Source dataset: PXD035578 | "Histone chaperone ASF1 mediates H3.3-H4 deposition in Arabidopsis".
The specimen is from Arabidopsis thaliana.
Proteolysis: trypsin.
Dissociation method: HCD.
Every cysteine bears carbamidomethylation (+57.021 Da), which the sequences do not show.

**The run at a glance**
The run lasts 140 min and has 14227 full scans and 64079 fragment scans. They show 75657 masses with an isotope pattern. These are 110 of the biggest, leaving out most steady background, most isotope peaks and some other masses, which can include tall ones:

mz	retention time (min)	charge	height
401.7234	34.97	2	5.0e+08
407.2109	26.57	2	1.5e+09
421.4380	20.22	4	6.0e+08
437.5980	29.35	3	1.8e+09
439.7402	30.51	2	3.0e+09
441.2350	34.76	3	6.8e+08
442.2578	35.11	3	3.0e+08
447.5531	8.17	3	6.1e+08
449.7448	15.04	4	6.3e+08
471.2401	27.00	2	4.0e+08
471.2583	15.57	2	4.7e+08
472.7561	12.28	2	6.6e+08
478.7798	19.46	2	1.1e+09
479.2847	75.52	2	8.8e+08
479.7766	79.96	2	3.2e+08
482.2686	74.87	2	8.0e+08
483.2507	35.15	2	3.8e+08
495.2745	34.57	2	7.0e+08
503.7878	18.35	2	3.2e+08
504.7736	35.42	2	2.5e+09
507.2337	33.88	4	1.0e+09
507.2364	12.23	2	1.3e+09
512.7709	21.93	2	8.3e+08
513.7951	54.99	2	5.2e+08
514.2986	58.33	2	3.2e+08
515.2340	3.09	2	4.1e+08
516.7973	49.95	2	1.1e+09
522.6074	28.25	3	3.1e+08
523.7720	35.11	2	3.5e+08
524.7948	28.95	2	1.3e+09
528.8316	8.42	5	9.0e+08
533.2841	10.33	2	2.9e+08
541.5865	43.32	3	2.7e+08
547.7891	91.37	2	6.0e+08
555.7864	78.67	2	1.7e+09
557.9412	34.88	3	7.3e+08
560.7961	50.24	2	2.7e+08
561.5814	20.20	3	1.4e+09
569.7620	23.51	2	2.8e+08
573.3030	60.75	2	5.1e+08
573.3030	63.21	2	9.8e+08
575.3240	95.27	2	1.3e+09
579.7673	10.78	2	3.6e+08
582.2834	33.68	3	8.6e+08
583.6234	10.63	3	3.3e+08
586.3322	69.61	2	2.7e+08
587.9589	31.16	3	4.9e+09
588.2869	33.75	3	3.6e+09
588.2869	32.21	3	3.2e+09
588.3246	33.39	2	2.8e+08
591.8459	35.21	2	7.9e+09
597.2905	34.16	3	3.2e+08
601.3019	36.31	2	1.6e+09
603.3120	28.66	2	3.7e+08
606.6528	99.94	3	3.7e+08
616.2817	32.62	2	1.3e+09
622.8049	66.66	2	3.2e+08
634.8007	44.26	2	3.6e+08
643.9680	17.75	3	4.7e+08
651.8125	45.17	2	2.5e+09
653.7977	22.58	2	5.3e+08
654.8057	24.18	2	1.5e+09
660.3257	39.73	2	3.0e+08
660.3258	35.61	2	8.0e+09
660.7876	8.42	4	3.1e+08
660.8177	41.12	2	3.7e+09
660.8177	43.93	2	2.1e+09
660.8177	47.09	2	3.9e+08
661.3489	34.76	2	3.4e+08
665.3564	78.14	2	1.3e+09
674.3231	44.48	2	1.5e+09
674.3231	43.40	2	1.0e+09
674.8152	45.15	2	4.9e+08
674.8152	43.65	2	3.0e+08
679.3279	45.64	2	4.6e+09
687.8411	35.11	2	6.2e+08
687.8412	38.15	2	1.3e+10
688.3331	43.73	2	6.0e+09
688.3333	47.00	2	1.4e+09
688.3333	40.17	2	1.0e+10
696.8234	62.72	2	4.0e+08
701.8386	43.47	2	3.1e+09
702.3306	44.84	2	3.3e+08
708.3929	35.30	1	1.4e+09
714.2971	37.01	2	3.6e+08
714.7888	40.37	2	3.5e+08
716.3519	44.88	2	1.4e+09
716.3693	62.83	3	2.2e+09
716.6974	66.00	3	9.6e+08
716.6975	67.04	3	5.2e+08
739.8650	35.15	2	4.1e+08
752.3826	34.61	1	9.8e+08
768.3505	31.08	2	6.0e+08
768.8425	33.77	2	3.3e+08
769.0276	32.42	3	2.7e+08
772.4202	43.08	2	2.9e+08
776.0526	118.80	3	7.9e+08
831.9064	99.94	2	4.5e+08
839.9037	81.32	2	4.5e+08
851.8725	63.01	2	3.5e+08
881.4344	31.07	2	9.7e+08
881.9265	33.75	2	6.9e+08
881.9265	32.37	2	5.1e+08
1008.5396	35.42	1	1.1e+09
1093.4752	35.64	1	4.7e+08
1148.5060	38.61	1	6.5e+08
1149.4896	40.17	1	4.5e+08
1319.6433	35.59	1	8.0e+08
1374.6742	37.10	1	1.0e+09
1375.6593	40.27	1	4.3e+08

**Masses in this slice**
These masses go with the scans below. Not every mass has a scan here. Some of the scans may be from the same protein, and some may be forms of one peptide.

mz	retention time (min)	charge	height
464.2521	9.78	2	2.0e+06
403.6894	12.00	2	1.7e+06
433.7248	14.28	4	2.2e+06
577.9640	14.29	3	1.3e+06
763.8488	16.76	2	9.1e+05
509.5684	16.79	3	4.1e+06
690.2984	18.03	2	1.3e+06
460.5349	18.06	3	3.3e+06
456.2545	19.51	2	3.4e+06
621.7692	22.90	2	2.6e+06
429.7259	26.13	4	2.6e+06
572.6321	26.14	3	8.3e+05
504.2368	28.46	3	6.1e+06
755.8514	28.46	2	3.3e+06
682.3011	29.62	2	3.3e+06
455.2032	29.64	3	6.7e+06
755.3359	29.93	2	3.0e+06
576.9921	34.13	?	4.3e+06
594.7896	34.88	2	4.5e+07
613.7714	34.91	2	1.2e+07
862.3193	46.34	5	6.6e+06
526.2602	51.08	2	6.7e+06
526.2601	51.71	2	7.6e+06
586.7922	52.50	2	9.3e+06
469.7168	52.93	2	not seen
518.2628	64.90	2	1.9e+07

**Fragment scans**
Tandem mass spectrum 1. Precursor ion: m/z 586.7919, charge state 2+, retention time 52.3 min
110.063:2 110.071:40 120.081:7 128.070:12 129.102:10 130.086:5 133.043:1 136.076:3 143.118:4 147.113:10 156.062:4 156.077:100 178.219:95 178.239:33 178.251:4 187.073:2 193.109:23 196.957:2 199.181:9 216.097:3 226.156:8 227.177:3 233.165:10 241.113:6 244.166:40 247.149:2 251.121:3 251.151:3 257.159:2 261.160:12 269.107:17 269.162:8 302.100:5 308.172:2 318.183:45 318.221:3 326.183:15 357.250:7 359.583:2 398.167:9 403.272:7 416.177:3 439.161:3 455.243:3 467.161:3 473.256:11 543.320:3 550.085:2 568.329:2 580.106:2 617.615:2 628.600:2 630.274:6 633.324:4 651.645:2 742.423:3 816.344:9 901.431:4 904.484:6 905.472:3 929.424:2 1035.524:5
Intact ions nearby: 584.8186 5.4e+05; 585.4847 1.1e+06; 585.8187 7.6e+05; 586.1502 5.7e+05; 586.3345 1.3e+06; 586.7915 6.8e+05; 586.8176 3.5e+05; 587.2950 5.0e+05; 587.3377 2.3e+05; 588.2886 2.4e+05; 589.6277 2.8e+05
Peaks accounted for: 110.07 [imm H]; 120.08 [imm F]; 129.10 [y1-H2O]; 130.09 [y1-NH3]; 147.11 [y1]; 226.16 [y2-H2O]; 241.11 [a2]; 244.17 [y2]; 269.11 [b2]; 302.10 [int(DEG)]; 357.25 [y3]; 398.17 [b3-H2O]; 416.18 [b3]; 543.32 [y5]; 630.27 [b5]; 816.34 [b7]; 901.43 [a8]; 904.48 [y8]; 929.42 [b8]; 1035.52 [y9]
Putative IDs:
  HMFVDEGLPK, 99%

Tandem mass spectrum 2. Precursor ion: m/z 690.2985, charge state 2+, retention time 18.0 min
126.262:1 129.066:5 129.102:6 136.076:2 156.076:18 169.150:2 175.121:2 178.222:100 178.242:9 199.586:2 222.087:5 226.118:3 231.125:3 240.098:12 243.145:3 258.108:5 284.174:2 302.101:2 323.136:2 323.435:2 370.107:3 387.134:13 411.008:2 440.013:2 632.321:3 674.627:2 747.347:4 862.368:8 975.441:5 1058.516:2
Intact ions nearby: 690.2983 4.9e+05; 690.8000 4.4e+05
Peaks accounted for: 136.08 [imm Y]; 156.08 [y1]; 240.10 [b2-H2O]; 258.11 [b2]; 284.17 [y2]; 387.13 [b3-H2O]; 632.32 [y5]; 747.35 [y6]; 862.37 [y7]; 975.44 [y8]
Putative IDs:
  EQM(+15.99)LDDAYNKH, 99%

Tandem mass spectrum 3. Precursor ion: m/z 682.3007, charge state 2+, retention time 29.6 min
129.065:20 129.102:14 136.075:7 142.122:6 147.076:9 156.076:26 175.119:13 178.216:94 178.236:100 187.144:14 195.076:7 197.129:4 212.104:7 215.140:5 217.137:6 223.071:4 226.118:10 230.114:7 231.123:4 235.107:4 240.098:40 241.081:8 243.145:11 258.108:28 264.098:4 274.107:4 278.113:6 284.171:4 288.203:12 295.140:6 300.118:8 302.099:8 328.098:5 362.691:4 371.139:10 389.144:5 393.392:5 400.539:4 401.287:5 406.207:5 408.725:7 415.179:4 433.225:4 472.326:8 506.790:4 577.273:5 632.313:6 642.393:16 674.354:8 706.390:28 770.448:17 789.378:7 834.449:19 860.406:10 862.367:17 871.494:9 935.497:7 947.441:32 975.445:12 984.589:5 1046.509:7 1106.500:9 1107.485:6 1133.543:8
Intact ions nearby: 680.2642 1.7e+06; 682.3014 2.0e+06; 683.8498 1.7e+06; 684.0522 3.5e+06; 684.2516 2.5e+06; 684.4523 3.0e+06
Relative to scan 2, the neutral mass is about 16.00 Da lighter. Recurring here: scan 2's b2, y1, y2, y5, y7 and y8.
Peaks accounted for: 136.08 [imm Y]; 156.08 [y1]; 230.11 [a2]; 240.10 [b2-H2O]; 241.08 [b2-NH3]; 258.11 [b2]; 284.17 [y2]; 302.10 [int(DDA)]; 371.14 [b3-H2O]; 389.14 [b3]; 406.21 [int(YNK)]; 415.18 [int(LDDA)]; 632.31 [y5]; 862.37 [y7]; 975.45 [y8]; 1106.50 [y9]
Putative IDs:
  EQMLDDAYNKH, 99%

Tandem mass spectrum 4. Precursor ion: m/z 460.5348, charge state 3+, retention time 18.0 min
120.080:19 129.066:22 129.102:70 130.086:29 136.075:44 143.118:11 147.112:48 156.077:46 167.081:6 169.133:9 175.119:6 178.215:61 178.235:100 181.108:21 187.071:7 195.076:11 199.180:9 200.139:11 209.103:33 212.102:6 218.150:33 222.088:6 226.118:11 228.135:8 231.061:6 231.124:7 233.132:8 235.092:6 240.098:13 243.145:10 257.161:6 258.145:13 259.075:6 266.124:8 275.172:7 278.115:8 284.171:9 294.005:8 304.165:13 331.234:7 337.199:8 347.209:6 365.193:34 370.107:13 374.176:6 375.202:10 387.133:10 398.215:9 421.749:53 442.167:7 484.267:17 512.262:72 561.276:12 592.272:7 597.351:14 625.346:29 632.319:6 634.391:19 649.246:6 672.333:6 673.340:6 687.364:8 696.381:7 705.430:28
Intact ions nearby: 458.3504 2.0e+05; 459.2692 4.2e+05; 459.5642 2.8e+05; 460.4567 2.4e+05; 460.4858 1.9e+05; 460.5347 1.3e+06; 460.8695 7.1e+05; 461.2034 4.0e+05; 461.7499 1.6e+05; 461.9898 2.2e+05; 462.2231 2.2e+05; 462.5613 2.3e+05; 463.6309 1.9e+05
The same neutral mass as scan 2, in a different charge state and at about the same time. Shared peaks include scan 2's y1, y2 and y5.
Peaks accounted for: 136.08 [imm Y]; 156.08 [y1]; 240.10 [b2-H2O]; 284.17 [y2]; 374.18 [y6++]; 387.13 [b3-H2O]; 398.22 [y3]; 561.28 [y4]; 632.32 [y5]
Putative IDs:
  EQM(+15.99)LDDAYNKH, 90%

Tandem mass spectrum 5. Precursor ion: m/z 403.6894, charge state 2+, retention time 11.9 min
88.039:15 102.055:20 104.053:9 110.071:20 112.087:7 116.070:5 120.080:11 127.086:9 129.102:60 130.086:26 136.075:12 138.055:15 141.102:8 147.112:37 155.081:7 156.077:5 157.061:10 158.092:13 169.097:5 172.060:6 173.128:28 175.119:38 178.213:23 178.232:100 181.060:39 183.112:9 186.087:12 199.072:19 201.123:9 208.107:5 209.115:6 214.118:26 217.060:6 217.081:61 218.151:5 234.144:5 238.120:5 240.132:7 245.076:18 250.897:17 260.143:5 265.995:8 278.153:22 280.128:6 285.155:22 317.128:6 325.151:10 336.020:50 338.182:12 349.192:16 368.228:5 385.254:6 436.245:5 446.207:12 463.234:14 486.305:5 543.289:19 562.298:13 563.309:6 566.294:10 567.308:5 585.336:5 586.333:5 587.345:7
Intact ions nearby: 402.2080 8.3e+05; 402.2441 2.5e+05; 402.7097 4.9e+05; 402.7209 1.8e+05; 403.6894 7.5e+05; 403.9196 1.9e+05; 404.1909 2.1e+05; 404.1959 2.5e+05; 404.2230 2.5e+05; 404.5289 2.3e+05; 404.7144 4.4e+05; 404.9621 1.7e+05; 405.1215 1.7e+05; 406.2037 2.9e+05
Peaks accounted for: 88.04 [a1]; 102.06 [imm E]; 104.05 [imm M]; 129.10 [y1-H2O]; 130.09 [y1-NH3]; 147.11 [y1]; 217.08 [a2]; 245.08 [b2]; 260.14 [y2-H2O]; 278.15 [y2]; 285.16 [int(VNA)]; 317.13 [int(NAM)]; 349.19 [y3]; 446.21 [y4-NH3]; 463.23 [y4]; 562.30 [y5]
Putative IDs:
  DEVNAMK, 98%

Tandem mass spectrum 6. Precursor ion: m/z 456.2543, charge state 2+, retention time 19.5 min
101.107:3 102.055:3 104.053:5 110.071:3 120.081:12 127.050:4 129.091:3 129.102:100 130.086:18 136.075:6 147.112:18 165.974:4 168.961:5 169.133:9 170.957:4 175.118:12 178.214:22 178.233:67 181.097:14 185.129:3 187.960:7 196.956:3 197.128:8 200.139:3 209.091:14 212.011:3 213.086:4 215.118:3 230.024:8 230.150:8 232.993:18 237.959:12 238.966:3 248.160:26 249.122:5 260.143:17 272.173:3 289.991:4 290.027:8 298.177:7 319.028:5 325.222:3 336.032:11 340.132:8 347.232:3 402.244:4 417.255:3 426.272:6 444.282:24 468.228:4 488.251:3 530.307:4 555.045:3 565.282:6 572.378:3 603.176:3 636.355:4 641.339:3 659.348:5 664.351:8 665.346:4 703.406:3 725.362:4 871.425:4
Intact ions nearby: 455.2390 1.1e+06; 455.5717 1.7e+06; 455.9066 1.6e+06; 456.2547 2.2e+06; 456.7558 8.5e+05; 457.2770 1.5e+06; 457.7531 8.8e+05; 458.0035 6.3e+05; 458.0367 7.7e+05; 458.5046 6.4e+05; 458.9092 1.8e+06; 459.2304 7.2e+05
Peaks accounted for: 101.11 [imm K]; 104.05 [imm M]; 129.10 [y1-H2O]; 130.09 [y1-NH3]; 147.11 [y1]; 181.10 [a2]; 209.09 [b2]; 230.15 [y2-H2O]; 248.16 [y2]; 298.18 [int(PVT)]; 325.22 [int(KPV)]; 340.13 [b3]; 347.23 [y3]; 426.27 [y4-H2O]; 444.28 [y4]; 468.23 [b4]; 565.28 [b5]; 572.38 [y5]; 636.36 [a6]; 664.35 [b6]; 703.41 [y6]
Putative IDs:
  (-17.03)-QPMKPVTK, 99%

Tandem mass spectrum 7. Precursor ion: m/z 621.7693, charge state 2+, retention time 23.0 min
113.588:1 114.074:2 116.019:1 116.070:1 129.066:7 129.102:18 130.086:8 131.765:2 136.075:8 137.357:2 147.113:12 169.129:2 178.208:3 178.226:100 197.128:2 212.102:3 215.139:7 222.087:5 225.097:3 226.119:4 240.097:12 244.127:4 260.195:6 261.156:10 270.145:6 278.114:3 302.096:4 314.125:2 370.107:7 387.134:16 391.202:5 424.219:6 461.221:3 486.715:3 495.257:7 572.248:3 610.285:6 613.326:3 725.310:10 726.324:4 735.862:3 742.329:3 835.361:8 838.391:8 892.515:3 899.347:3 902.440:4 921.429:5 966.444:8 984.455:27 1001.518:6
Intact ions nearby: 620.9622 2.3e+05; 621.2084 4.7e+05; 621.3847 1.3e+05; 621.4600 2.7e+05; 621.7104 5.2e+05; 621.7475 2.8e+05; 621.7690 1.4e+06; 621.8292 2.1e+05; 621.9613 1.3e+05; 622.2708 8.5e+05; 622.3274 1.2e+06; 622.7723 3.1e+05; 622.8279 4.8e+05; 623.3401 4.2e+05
Against scan 2, this peptide measures about 137.06 Da lighter. Moved by the same mass: that scan's y2 to 147.11 (y1 here), y5 to 495.26 (y4 here), y6 to 610.29 (y5 here), y7 to 725.31 (y6 here), y8 to 838.39 (y7 here).
Peaks accounted for: 129.10 [y1-H2O]; 130.09 [y1-NH3]; 136.08 [imm Y]; 147.11 [y1]; 240.10 [b2-H2O]; 244.13 [y2-NH3]; 261.16 [y2]; 302.10 [int(DDA)]; 387.13 [b3-H2O]; 424.22 [y3]; 495.26 [y4]; 610.29 [y5]; 725.31 [y6]; 838.39 [y7]; 921.43 [y8-CH4SO]
Putative IDs:
  EQM(+15.99)LDDAYNK, 99%

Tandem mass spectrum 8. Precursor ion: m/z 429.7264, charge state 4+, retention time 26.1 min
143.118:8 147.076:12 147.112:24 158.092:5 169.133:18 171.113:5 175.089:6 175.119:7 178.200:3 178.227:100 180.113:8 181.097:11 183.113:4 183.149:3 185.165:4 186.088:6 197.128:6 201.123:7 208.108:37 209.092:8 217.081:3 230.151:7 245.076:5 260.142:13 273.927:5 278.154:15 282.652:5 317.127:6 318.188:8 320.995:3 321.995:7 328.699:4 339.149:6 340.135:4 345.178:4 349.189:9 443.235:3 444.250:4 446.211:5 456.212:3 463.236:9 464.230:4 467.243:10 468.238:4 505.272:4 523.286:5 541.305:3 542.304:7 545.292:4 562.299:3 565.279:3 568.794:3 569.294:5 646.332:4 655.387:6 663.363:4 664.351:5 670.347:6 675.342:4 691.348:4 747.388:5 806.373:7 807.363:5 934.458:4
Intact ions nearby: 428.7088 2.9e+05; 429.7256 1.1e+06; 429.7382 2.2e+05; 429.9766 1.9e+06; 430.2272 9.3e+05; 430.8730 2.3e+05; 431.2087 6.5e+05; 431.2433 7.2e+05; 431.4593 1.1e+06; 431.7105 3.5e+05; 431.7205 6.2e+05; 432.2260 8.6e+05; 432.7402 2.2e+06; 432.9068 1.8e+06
Compared with scan 5, this peptide measures about 909.51 Da heavier. Shared peaks include that scan's y1, y2, y3, y4 and y5.
Peaks accounted for: 147.11 [y1]; 208.11 [b2-H2O]; 209.09 [b2-NH3]; 260.14 [y2-H2O]; 278.15 [y2]; 282.65 [b5-H2O++]; 317.13 [int(NAM)]; 339.15 [b3-H2O]; 340.14 [b3-NH3]; 345.18 [int(TKD)]; 349.19 [y3]; 446.21 [y4-NH3]; 463.24 [y4]; 467.24 [b4-H2O]; 562.30 [y5]; 565.28 [b5-NH3]; 568.79 [b10-H2O++]; 569.29 [b10-NH3++]; 663.36 [b6-H2O]; 664.35 [b6-NH3]; 675.34 [b12-H2O++]; 691.35 [y6]; 806.37 [y7]; 934.46 [y8]
Putative IDs:
  QPMKPVTKDEVNAMK, 99%

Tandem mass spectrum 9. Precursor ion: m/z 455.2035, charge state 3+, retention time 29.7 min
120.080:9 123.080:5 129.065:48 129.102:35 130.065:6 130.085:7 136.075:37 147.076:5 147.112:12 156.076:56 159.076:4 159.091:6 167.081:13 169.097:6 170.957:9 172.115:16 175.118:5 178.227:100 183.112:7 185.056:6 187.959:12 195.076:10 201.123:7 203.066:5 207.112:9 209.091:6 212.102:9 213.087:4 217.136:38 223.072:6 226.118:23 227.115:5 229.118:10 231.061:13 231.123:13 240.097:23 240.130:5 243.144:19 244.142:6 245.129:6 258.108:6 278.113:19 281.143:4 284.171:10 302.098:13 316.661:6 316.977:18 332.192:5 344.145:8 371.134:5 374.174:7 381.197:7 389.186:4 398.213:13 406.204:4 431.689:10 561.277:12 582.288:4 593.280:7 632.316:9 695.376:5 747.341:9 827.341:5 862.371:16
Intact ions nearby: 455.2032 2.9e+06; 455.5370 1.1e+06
The same neutral mass as scan 3, at another charge and at about the same time. Shared peaks include scan 3's b2, y1, y2, y5 and y7.
Peaks accounted for: 136.08 [imm Y]; 156.08 [y1]; 240.10 [b2-H2O]; 258.11 [b2]; 281.14 [y4++]; 284.17 [y2]; 302.10 [int(DDA)]; 316.66 [y5++]; 344.15 [int(LDD)]; 371.13 [b3-H2O]; 374.17 [y6++]; 398.21 [y3]; 431.69 [y7++]; 561.28 [y4]; 632.32 [y5]; 747.34 [y6]; 862.37 [y7]
Putative IDs:
  EQMLDDAYNKH, 99%

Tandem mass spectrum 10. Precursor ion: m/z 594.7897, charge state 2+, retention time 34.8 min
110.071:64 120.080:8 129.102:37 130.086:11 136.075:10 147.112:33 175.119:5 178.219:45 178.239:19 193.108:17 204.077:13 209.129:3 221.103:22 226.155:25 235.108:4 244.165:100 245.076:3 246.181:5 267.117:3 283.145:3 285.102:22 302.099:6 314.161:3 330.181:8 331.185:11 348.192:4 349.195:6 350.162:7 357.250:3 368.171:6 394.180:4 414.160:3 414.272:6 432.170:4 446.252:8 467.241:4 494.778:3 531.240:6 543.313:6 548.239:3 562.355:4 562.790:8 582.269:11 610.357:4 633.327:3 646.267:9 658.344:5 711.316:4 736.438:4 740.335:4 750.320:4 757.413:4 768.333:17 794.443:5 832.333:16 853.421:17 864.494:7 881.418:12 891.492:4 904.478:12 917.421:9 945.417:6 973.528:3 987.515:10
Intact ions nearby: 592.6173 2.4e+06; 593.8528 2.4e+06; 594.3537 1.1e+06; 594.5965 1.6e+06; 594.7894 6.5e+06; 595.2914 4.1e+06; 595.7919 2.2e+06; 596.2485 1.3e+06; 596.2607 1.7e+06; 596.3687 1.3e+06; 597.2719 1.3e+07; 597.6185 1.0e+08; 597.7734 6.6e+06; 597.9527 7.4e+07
Relative to scan 1, the neutral mass is about 16.00 Da heavier. The peaks in common include scan 1's y1, y2, y3, y5 and y8. Moved by the same mass: that scan's b2 to 285.10, b3 to 432.17, b5 to 646.27, b7 to 832.33, b8 to 945.42.
Peaks accounted for: 110.07 [imm H]; 120.08 [imm F]; 129.10 [y1-H2O]; 130.09 [y1-NH3]; 147.11 [y1]; 221.10 [b2-CH4SO]; 226.16 [y2-H2O]; 244.17 [y2]; 245.08 [int(DE)]; 285.10 [b2]; 302.10 [int(DEG)]; 357.25 [y3]; 368.17 [b3-CH4SO]; 394.18 [int(M(+15.99)FV)]; 414.16 [b3-H2O]; 414.27 [y4]; 432.17 [b3]; 467.24 [b4-CH4SO]; 531.24 [b4]; 543.31 [y5]; 562.79 [p-CH4SO++]; 582.27 [b5-CH4SO]; 646.27 [b5]; 658.34 [y6]; 711.32 [b6-CH4SO]; 757.41 [y7]; 768.33 [b7-CH4SO]; 832.33 [b7]; 881.42 [b8-CH4SO]; 904.48 [y8]; 917.42 [a8]; 945.42 [b8]; 987.52 [y9-CH4SO]
Putative IDs:
  HM(+15.99)FVDEGLPK, 99%

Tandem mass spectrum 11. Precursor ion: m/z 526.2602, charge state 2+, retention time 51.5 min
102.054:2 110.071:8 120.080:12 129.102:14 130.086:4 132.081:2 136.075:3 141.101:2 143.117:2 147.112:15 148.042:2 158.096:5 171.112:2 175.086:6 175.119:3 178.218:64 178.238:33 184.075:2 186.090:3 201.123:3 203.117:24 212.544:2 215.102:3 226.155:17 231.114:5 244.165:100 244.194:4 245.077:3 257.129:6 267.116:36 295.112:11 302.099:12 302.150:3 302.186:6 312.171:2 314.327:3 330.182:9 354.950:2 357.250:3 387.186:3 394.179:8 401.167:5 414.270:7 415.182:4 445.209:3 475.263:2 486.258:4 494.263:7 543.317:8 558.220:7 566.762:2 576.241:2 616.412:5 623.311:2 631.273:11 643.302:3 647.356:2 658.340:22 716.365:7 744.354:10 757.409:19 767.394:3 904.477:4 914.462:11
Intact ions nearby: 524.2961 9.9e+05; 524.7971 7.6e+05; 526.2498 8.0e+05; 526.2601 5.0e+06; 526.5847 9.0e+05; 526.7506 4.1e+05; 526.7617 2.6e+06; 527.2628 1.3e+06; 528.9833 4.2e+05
Compared with scan 10, this peptide measures about 137.06 Da lighter. Shared peaks include that scan's y1, y2, y3, y4, y5, y6, y7 and y8. Shifted by that mass: scan 10's b3 to 295.11 (b2 here), b4 to 394.18 (b3 here).
Peaks accounted for: 102.05 [imm E]; 120.08 [imm F]; 129.10 [y1-H2O]; 130.09 [y1-NH3]; 143.12 [int(GL-CO)]; 147.11 [y1]; 171.11 [int(GL)]; 215.10 [int(VD)]; 226.16 [y2-H2O]; 231.11 [b2-CH4SO]; 244.17 [y2]; 245.08 [int(DE)]; 267.12 [a2]; 295.11 [b2]; 302.10 [int(DEG)]; 330.18 [b3-CH4SO]; 357.25 [y3]; 394.18 [b3]; 401.17 [int(VDEG)]; 414.27 [y4]; 415.18 [int(DEGL)]; 445.21 [b4-CH4SO]; 494.26 [p-CH4SO++]; 543.32 [y5]; 631.27 [b6-CH4SO]; 658.34 [y6]; 744.35 [b7-CH4SO]; 757.41 [y7]; 904.48 [y8]
Putative IDs:
  M(+15.99)FVDEGLPK, 99%

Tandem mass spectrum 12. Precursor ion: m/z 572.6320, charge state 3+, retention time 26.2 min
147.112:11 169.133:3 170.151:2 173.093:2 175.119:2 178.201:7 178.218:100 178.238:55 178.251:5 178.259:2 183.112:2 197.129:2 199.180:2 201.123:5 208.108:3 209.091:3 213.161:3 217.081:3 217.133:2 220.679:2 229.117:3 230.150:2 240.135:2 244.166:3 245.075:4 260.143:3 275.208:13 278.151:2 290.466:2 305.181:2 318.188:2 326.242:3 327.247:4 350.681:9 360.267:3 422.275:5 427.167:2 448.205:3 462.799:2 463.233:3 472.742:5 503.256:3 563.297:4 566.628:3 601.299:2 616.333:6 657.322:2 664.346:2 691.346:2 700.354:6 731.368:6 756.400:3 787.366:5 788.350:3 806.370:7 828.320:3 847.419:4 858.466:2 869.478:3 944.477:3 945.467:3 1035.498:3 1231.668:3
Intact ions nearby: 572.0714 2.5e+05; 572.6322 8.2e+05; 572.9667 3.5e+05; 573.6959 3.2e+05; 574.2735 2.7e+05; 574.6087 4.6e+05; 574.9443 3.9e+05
The same neutral mass as scan 8, at another charge and at about the same time. The peaks in common include scan 8's y1, y2, y4, y6 and y7.
Peaks accounted for: 147.11 [y1]; 208.11 [b2-H2O]; 209.09 [b2-NH3]; 260.14 [y2-H2O]; 278.15 [y2]; 463.23 [y4]; 566.63 [p-H2O+++]; 616.33 [y11++]; 664.35 [b6-NH3]; 691.35 [y6]; 788.35 [y7-H2O]; 806.37 [y7]; 1035.50 [y9]
Putative IDs:
  QPMKPVTKDEVNAMK, 90%

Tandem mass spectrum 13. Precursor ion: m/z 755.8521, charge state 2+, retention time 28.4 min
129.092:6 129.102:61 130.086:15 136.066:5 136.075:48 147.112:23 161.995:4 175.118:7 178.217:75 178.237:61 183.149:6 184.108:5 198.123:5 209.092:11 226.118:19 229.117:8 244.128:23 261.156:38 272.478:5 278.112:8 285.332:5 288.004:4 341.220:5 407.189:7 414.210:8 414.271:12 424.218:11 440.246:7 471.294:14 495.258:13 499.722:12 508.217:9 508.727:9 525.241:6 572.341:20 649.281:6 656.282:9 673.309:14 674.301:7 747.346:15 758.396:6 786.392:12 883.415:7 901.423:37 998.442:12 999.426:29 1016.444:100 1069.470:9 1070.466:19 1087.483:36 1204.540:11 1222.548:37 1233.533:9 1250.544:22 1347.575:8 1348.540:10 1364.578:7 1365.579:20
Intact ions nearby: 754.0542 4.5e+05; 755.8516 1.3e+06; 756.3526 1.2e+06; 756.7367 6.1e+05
Against scan 7, the neutral mass is about 268.17 Da heavier. The peaks in common include scan 7's y1, y2, y3 and y4.
Peaks accounted for: 129.10 [y1-H2O]; 130.09 [y1-NH3]; 136.08 [imm Y]; 147.11 [y1]; 229.12 [int(LD)]; 244.13 [y2-NH3]; 261.16 [y2]; 278.11 [int(YN)]; 407.19 [y3-NH3]; 414.21 [b3]; 424.22 [y3]; 495.26 [y4]; 499.72 [b8-H2O++]; 508.73 [b8++]; 525.24 [b4-NH3]; 656.28 [b5-NH3]; 673.31 [b5]; 747.35 [p-NH3++]; 758.40 [a6]; 786.39 [b6]; 883.42 [b7-H2O]; 901.42 [b7]; 998.44 [b8-H2O]; 999.43 [b8-NH3]; 1016.44 [b8]; 1069.47 [b9-H2O]; 1070.47 [b9-NH3]; 1087.48 [b9]; 1222.55 [a10]; 1233.53 [b10-NH3]; 1250.54 [b10]; 1347.58 [b11-NH3]; 1364.58 [b11]
Putative IDs:
  QREQMLDDAYNK, 99%

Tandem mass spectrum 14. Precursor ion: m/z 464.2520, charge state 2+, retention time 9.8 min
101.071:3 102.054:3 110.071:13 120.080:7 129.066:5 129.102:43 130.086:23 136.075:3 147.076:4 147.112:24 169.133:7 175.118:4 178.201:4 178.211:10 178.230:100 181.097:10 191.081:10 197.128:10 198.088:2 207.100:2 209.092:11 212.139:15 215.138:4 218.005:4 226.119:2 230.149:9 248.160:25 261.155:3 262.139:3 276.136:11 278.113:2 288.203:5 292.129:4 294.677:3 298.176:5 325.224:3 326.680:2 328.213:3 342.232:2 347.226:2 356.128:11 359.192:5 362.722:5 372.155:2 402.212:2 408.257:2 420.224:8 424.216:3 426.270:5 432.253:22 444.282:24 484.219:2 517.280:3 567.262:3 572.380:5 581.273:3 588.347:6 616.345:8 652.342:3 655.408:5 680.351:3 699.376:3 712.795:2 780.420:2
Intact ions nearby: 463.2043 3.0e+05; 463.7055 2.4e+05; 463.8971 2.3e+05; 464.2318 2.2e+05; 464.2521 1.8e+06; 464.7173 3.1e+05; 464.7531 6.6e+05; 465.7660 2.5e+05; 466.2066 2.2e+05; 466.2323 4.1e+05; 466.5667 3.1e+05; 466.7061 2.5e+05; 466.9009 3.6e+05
Relative to scan 6, this peptide measures about 16.00 Da heavier. Recurring here: that scan's b2, y1, y2, y3, y4 and y5. Shifted by that mass: scan 6's b3 to 356.13, b4 to 484.22, b5 to 581.27, b6 to 680.35.
Peaks accounted for: 101.07 [imm Q]; 129.10 [y1-H2O]; 130.09 [y1-NH3]; 147.11 [y1]; 181.10 [a2]; 191.08 [b2-H2O]; 209.09 [b2]; 230.15 [y2-H2O]; 248.16 [y2]; 292.13 [b3-CH4SO]; 298.18 [int(PVT)]; 325.22 [int(KPV)]; 347.23 [y3]; 356.13 [b3]; 420.22 [b4-CH4SO]; 426.27 [y4-H2O]; 432.25 [p-CH4SO++]; 444.28 [y4]; 484.22 [b4]; 517.28 [b5-CH4SO]; 572.38 [y5]; 581.27 [b5]; 616.35 [b6-CH4SO]; 655.41 [y6-CH4SO]; 680.35 [b6]
Putative IDs:
  (-17.03)-QPM(+15.99)KPVTK, 99%

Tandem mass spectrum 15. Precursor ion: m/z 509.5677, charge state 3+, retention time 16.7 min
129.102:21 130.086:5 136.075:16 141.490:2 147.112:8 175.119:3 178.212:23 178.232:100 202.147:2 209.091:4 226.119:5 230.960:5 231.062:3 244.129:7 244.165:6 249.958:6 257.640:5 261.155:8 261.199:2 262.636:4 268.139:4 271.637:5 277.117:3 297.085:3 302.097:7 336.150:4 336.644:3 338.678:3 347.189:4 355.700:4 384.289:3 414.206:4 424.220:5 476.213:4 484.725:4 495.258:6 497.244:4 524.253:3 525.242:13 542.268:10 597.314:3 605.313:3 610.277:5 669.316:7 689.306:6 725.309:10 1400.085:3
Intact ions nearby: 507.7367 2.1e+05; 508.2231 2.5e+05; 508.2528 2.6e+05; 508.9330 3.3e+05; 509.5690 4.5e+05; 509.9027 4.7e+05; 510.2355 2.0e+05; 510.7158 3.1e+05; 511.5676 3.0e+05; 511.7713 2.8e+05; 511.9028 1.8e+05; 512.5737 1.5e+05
Relative to scan 13, the neutral mass is about 15.99 Da heavier. The peaks in common include that scan's b3, y1, y2, y3 and y4. Moved by the same mass: that scan's b5 to 689.31.
Peaks accounted for: 129.10 [y1-H2O]; 130.09 [y1-NH3]; 136.08 [imm Y]; 147.11 [y1]; 244.13 [y2-NH3]; 261.16 [y2]; 262.64 [b4-H2O++]; 268.14 [b2-NH3]; 271.64 [b4++]; 302.10 [int(DDA)]; 336.15 [b5-H2O++]; 336.64 [b5-NH3++]; 414.21 [b3]; 424.22 [y3]; 495.26 [y4]; 524.25 [b4-H2O]; 525.24 [b4-NH3]; 542.27 [b4]; 610.28 [y5]; 689.31 [b5]; 725.31 [y6]
Putative IDs:
  QREQM(+15.99)LDDAYNK, 99%

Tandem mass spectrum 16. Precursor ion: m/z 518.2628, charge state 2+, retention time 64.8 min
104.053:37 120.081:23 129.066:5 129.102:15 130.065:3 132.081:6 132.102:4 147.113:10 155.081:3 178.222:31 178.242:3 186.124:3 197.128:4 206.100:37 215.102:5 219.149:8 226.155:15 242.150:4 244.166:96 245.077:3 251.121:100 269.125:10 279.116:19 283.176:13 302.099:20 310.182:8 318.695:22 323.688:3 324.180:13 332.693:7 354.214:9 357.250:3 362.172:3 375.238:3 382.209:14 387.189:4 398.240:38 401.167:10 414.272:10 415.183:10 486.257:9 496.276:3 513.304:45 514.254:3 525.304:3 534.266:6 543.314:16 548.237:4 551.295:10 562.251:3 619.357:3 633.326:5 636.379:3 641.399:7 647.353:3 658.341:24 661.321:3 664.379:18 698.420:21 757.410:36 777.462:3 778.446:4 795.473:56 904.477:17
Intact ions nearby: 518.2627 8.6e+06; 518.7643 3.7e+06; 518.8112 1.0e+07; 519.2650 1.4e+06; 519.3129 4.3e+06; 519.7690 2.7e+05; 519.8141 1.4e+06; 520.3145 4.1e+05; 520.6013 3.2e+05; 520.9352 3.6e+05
Relative to scan 11, the neutral mass is about 15.99 Da lighter. Recurring here: that scan's y1, y2, y3, y4, y5, y6, y7 and y8. Shifted by that mass: that scan's b2 to 279.12.
Peaks accounted for: 104.05 [imm M]; 120.08 [imm F]; 129.10 [y1-H2O]; 147.11 [y1]; 215.10 [int(VD)]; 226.16 [y2-H2O]; 244.17 [y2]; 245.08 [int(DE)]; 251.12 [a2]; 279.12 [b2]; 302.10 [int(DEG)]; 357.25 [y3]; 362.17 [int(FVD)]; 401.17 [int(VDEG)]; 414.27 [y4]; 415.18 [int(DEGL)]; 525.30 [y5-H2O]; 543.31 [y5]; 658.34 [y6]; 757.41 [y7]; 904.48 [y8]
Putative IDs:
  MFVDEGLPK, 99%

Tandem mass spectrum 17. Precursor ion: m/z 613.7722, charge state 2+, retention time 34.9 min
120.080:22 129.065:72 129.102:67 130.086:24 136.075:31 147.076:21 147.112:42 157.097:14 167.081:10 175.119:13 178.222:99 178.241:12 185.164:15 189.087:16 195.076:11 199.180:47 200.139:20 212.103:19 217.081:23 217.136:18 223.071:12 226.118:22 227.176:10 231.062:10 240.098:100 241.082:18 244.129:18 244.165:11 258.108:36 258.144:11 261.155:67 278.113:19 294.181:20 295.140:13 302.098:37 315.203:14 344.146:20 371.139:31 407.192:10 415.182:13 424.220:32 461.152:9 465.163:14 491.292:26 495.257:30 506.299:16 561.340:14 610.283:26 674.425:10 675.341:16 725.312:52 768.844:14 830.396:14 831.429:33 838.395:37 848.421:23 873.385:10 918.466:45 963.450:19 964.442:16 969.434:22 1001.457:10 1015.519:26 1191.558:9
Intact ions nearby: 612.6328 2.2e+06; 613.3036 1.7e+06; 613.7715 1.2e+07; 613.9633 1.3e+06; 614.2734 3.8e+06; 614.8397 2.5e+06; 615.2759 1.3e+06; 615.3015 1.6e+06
Relative to scan 7, this peptide measures about 15.99 Da lighter. Shared peaks include scan 7's y1, y2, y3, y4, y5, y6 and y7.
Peaks accounted for: 129.10 [y1-H2O]; 130.09 [y1-NH3]; 136.08 [imm Y]; 147.11 [y1]; 240.10 [b2-H2O]; 241.08 [b2-NH3]; 244.13 [y2-NH3]; 258.11 [b2]; 261.16 [y2]; 302.10 [int(DDA)]; 344.15 [int(LDD)]; 371.14 [b3-H2O]; 407.19 [y3-NH3]; 415.18 [int(LDDA)]; 424.22 [y3]; 465.16 [int(DDAY)]; 495.26 [y4]; 610.28 [y5]; 725.31 [y6]; 838.40 [y7]; 969.43 [y8]
Putative IDs:
  EQMLDDAYNK, 99%

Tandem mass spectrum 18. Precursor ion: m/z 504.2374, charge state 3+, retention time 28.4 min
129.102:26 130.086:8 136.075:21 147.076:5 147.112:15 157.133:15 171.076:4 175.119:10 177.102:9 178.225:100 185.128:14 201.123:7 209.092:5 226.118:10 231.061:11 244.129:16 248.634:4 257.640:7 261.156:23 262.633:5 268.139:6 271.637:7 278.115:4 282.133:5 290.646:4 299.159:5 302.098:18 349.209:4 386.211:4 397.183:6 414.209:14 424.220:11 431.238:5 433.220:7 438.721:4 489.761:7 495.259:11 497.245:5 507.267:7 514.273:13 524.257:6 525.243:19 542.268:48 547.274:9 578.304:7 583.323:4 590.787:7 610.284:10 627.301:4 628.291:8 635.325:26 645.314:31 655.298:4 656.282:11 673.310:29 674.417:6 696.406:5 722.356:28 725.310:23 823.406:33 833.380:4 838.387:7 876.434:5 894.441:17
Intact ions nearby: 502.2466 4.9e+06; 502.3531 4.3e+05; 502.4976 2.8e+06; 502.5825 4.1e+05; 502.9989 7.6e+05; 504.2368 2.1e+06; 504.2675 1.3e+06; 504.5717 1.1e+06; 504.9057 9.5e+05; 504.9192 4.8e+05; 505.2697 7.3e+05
The same neutral mass as scan 13, in a different charge state and at about the same time. Shared peaks include that scan's b3, b5, y1, y2, y3 and y4.
Peaks accounted for: 129.10 [y1-H2O]; 130.09 [y1-NH3]; 136.08 [imm Y]; 147.11 [y1]; 244.13 [y2-NH3]; 261.16 [y2]; 262.63 [b4-H2O++]; 268.14 [b2-NH3]; 271.64 [b4++]; 302.10 [int(DDA)]; 386.21 [a3]; 397.18 [b3-NH3]; 414.21 [b3]; 424.22 [y3]; 495.26 [y4]; 514.27 [a4]; 524.26 [b4-H2O]; 525.24 [b4-NH3]; 542.27 [b4]; 610.28 [y5]; 645.31 [a5]; 655.30 [b5-H2O]; 656.28 [b5-NH3]; 673.31 [b5]; 725.31 [y6]; 838.39 [y7]
Putative IDs:
  QREQMLDDAYNK, 99%

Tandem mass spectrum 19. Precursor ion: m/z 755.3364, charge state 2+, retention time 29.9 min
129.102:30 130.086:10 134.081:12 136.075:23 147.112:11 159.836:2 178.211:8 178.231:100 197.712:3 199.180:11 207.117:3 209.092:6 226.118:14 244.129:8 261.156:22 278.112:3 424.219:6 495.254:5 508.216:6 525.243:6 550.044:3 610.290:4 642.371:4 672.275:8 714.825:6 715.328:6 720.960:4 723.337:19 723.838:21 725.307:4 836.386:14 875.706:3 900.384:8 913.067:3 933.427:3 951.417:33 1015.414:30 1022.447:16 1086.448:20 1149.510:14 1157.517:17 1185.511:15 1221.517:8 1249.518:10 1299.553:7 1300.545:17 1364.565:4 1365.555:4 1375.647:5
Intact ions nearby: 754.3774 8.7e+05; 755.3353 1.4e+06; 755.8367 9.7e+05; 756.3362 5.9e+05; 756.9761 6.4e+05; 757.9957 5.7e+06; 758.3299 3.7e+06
Relative to scan 15, this peptide measures about 17.02 Da lighter. Recurring here: scan 15's y1, y2, y3, y4, y5 and y6. Moved by the same mass: scan 15's b4 to 525.24, b5 to 672.28.
Peaks accounted for: 129.10 [y1-H2O]; 130.09 [y1-NH3]; 136.08 [imm Y]; 147.11 [y1]; 244.13 [y2-NH3]; 261.16 [y2]; 424.22 [y3]; 495.25 [y4]; 508.22 [b8++]; 525.24 [b4]; 610.29 [y5]; 672.28 [b5]; 723.34 [p-CH4SO++]; 723.84 [p-CH4SO++ isotope]; 725.31 [y6]; 836.39 [b7-CH4SO]; 900.38 [b7]; 951.42 [b8-CH4SO]; 1015.41 [b8]; 1022.45 [b9-CH4SO]; 1086.45 [b9]; 1185.51 [b10-CH4SO]; 1221.52 [a10]; 1249.52 [b10]; 1299.55 [b11-CH4SO]
Putative IDs:
  (-17.03)-QREQM(+15.99)LDDAYNK, 99%

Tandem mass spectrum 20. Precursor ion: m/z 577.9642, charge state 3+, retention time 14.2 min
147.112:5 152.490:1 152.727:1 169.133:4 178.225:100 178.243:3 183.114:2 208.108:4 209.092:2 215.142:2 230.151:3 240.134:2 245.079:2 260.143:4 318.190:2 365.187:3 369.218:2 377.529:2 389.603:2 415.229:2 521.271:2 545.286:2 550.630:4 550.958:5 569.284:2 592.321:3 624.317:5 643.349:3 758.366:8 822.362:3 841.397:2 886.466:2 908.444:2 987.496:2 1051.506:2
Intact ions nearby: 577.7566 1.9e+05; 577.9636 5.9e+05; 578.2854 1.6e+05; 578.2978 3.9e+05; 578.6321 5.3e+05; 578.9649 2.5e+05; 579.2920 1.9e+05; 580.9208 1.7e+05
Relative to scan 8, the neutral mass is about 15.99 Da heavier. The peaks in common include scan 8's y1. Shifted by that mass: scan 8's y3 to 365.19, y7 to 822.36.
Peaks accounted for: 147.11 [y1]; 208.11 [b2-H2O]; 209.09 [b2-NH3]; 230.15 [y2-CH4SO]; 365.19 [y3]; 415.23 [y4-CH4SO]; 569.28 [b10-NH3++]; 592.32 [y11-CH4SO++]; 624.32 [y11++]; 758.37 [y7-CH4SO]; 822.36 [y7]; 886.47 [y8-CH4SO]; 1051.51 [y9]
Putative IDs:
  QPMKPVTKDEVNAM(+15.99)K, 90%

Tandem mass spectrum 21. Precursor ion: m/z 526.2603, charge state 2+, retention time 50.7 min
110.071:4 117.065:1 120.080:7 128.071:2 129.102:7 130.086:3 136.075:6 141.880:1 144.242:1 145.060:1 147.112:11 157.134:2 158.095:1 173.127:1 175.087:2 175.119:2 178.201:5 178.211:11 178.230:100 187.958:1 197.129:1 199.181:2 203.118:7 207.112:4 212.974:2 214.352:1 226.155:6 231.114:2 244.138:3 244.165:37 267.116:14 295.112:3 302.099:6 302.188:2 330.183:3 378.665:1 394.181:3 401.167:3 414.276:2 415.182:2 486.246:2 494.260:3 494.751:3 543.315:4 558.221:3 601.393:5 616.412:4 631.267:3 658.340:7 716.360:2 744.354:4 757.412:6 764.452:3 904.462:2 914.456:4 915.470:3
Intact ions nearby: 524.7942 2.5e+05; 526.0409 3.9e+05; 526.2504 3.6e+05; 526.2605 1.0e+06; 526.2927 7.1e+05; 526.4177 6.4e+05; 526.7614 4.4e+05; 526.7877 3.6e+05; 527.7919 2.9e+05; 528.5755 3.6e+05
Same precursor as scan 11. The peaks in common include scan 11's b2, b3, y1, y2, y4, y5, y6 and y7.
Peaks accounted for: 120.08 [imm F]; 129.10 [y1-H2O]; 130.09 [y1-NH3]; 147.11 [y1]; 226.16 [y2-H2O]; 231.11 [b2-CH4SO]; 244.17 [y2]; 267.12 [a2]; 295.11 [b2]; 302.10 [int(DEG)]; 330.18 [b3-CH4SO]; 394.18 [b3]; 401.17 [int(VDEG)]; 414.28 [y4]; 415.18 [int(DEGL)]; 494.26 [p-CH4SO++]; 543.32 [y5]; 658.34 [y6]; 744.35 [b7-CH4SO]; 757.41 [y7]
Putative IDs:
  M(+15.99)FVDEGLPK, 99%

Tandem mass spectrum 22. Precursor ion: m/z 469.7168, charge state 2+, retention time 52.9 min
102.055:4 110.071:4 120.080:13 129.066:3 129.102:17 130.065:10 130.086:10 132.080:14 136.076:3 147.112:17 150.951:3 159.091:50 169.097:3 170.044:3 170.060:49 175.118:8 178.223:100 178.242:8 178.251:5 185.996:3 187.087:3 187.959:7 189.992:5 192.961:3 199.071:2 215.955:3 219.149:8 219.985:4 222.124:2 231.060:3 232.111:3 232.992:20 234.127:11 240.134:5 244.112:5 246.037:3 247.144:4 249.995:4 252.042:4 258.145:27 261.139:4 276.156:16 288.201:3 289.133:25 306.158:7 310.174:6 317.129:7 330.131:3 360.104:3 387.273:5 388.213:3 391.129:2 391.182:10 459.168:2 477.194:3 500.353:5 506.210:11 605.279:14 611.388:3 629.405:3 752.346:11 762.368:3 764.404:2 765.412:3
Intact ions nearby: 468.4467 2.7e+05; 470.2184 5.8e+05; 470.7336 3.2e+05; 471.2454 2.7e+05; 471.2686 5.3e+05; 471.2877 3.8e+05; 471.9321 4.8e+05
Peaks accounted for: 102.06 [imm E]; 120.08 [imm F]; 129.10 [y1-H2O]; 130.09 [y1-NH3]; 147.11 [y1]; 159.09 [imm W]; 258.15 [y2-H2O]; 276.16 [y2]; 306.16 [a2]; 330.13 [int(VDD)]; 360.10 [int(DDE)]; 391.18 [y3]; 506.21 [y4]; 605.28 [y5]; 752.35 [y6]
Putative IDs:
  WFVDDEK, 99%

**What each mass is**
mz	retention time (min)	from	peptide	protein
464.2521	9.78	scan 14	(-17.03)-QPM(+15.99)KPVTK	Putative rRNA methyltransferase (A0A7G2F2G4)
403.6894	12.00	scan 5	DEVNAMK	Putative rRNA methyltransferase (A0A7G2F2G4)
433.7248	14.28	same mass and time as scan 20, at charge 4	QPMKPVTKDEVNAM(+15.99)K	Putative rRNA methyltransferase (A0A7G2F2G4)
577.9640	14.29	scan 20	QPMKPVTKDEVNAM(+15.99)K	Putative rRNA methyltransferase (A0A7G2F2G4)
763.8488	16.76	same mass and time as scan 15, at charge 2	QREQM(+15.99)LDDAYNK	Putative rRNA methyltransferase (A0A7G2F2G4)
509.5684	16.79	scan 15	QREQM(+15.99)LDDAYNK	Putative rRNA methyltransferase (A0A7G2F2G4)
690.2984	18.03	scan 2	EQM(+15.99)LDDAYNKH	Putative rRNA methyltransferase (A0A7G2F2G4)
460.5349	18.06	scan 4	EQM(+15.99)LDDAYNKH	Putative rRNA methyltransferase (A0A7G2F2G4)
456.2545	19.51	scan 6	(-17.03)-QPMKPVTK	Putative rRNA methyltransferase (A0A7G2F2G4)
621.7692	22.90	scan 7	EQM(+15.99)LDDAYNK	Putative rRNA methyltransferase (A0A7G2F2G4)
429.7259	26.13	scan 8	QPMKPVTKDEVNAMK	Putative rRNA methyltransferase (A0A7G2F2G4)
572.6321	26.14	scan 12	QPMKPVTKDEVNAMK	Putative rRNA methyltransferase (A0A7G2F2G4)
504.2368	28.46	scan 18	QREQMLDDAYNK	Putative rRNA methyltransferase (A0A7G2F2G4)
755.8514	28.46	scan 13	QREQMLDDAYNK	Putative rRNA methyltransferase (A0A7G2F2G4)
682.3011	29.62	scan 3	EQMLDDAYNKH	Putative rRNA methyltransferase (A0A7G2F2G4)
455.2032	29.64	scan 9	EQMLDDAYNKH	Putative rRNA methyltransferase (A0A7G2F2G4)
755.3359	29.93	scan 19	(-17.03)-QREQM(+15.99)LDDAYNK	Putative rRNA methyltransferase (A0A7G2F2G4)
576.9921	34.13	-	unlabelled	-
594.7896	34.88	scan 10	HM(+15.99)FVDEGLPK	Putative rRNA methyltransferase (A0A7G2F2G4)
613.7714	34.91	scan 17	EQMLDDAYNK	Putative rRNA methyltransferase (A0A7G2F2G4)
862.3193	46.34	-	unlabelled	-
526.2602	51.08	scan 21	M(+15.99)FVDEGLPK	Putative rRNA methyltransferase (A0A7G2F2G4)
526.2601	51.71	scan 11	M(+15.99)FVDEGLPK	Putative rRNA methyltransferase (A0A7G2F2G4)
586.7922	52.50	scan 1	HMFVDEGLPK	Putative rRNA methyltransferase (A0A7G2F2G4)
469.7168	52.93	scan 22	WFVDDEK	Putative rRNA methyltransferase (A0A7G2F2G4)
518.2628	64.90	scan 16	MFVDEGLPK	Putative rRNA methyltransferase (A0A7G2F2G4)

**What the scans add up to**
- Scans 1, 2, 3, 4, 5, 6, 7, 8, 9, 10, 11, 12, 13, 14, 15, 16, 17, 18, 19, 20, 21 and 22: 9 peptides of Putative rRNA methyltransferase (AT9943_LOCUS16665, A0A7G2F2G4). These scans cover residues 661-689 and 693-707 of its 1516 residues.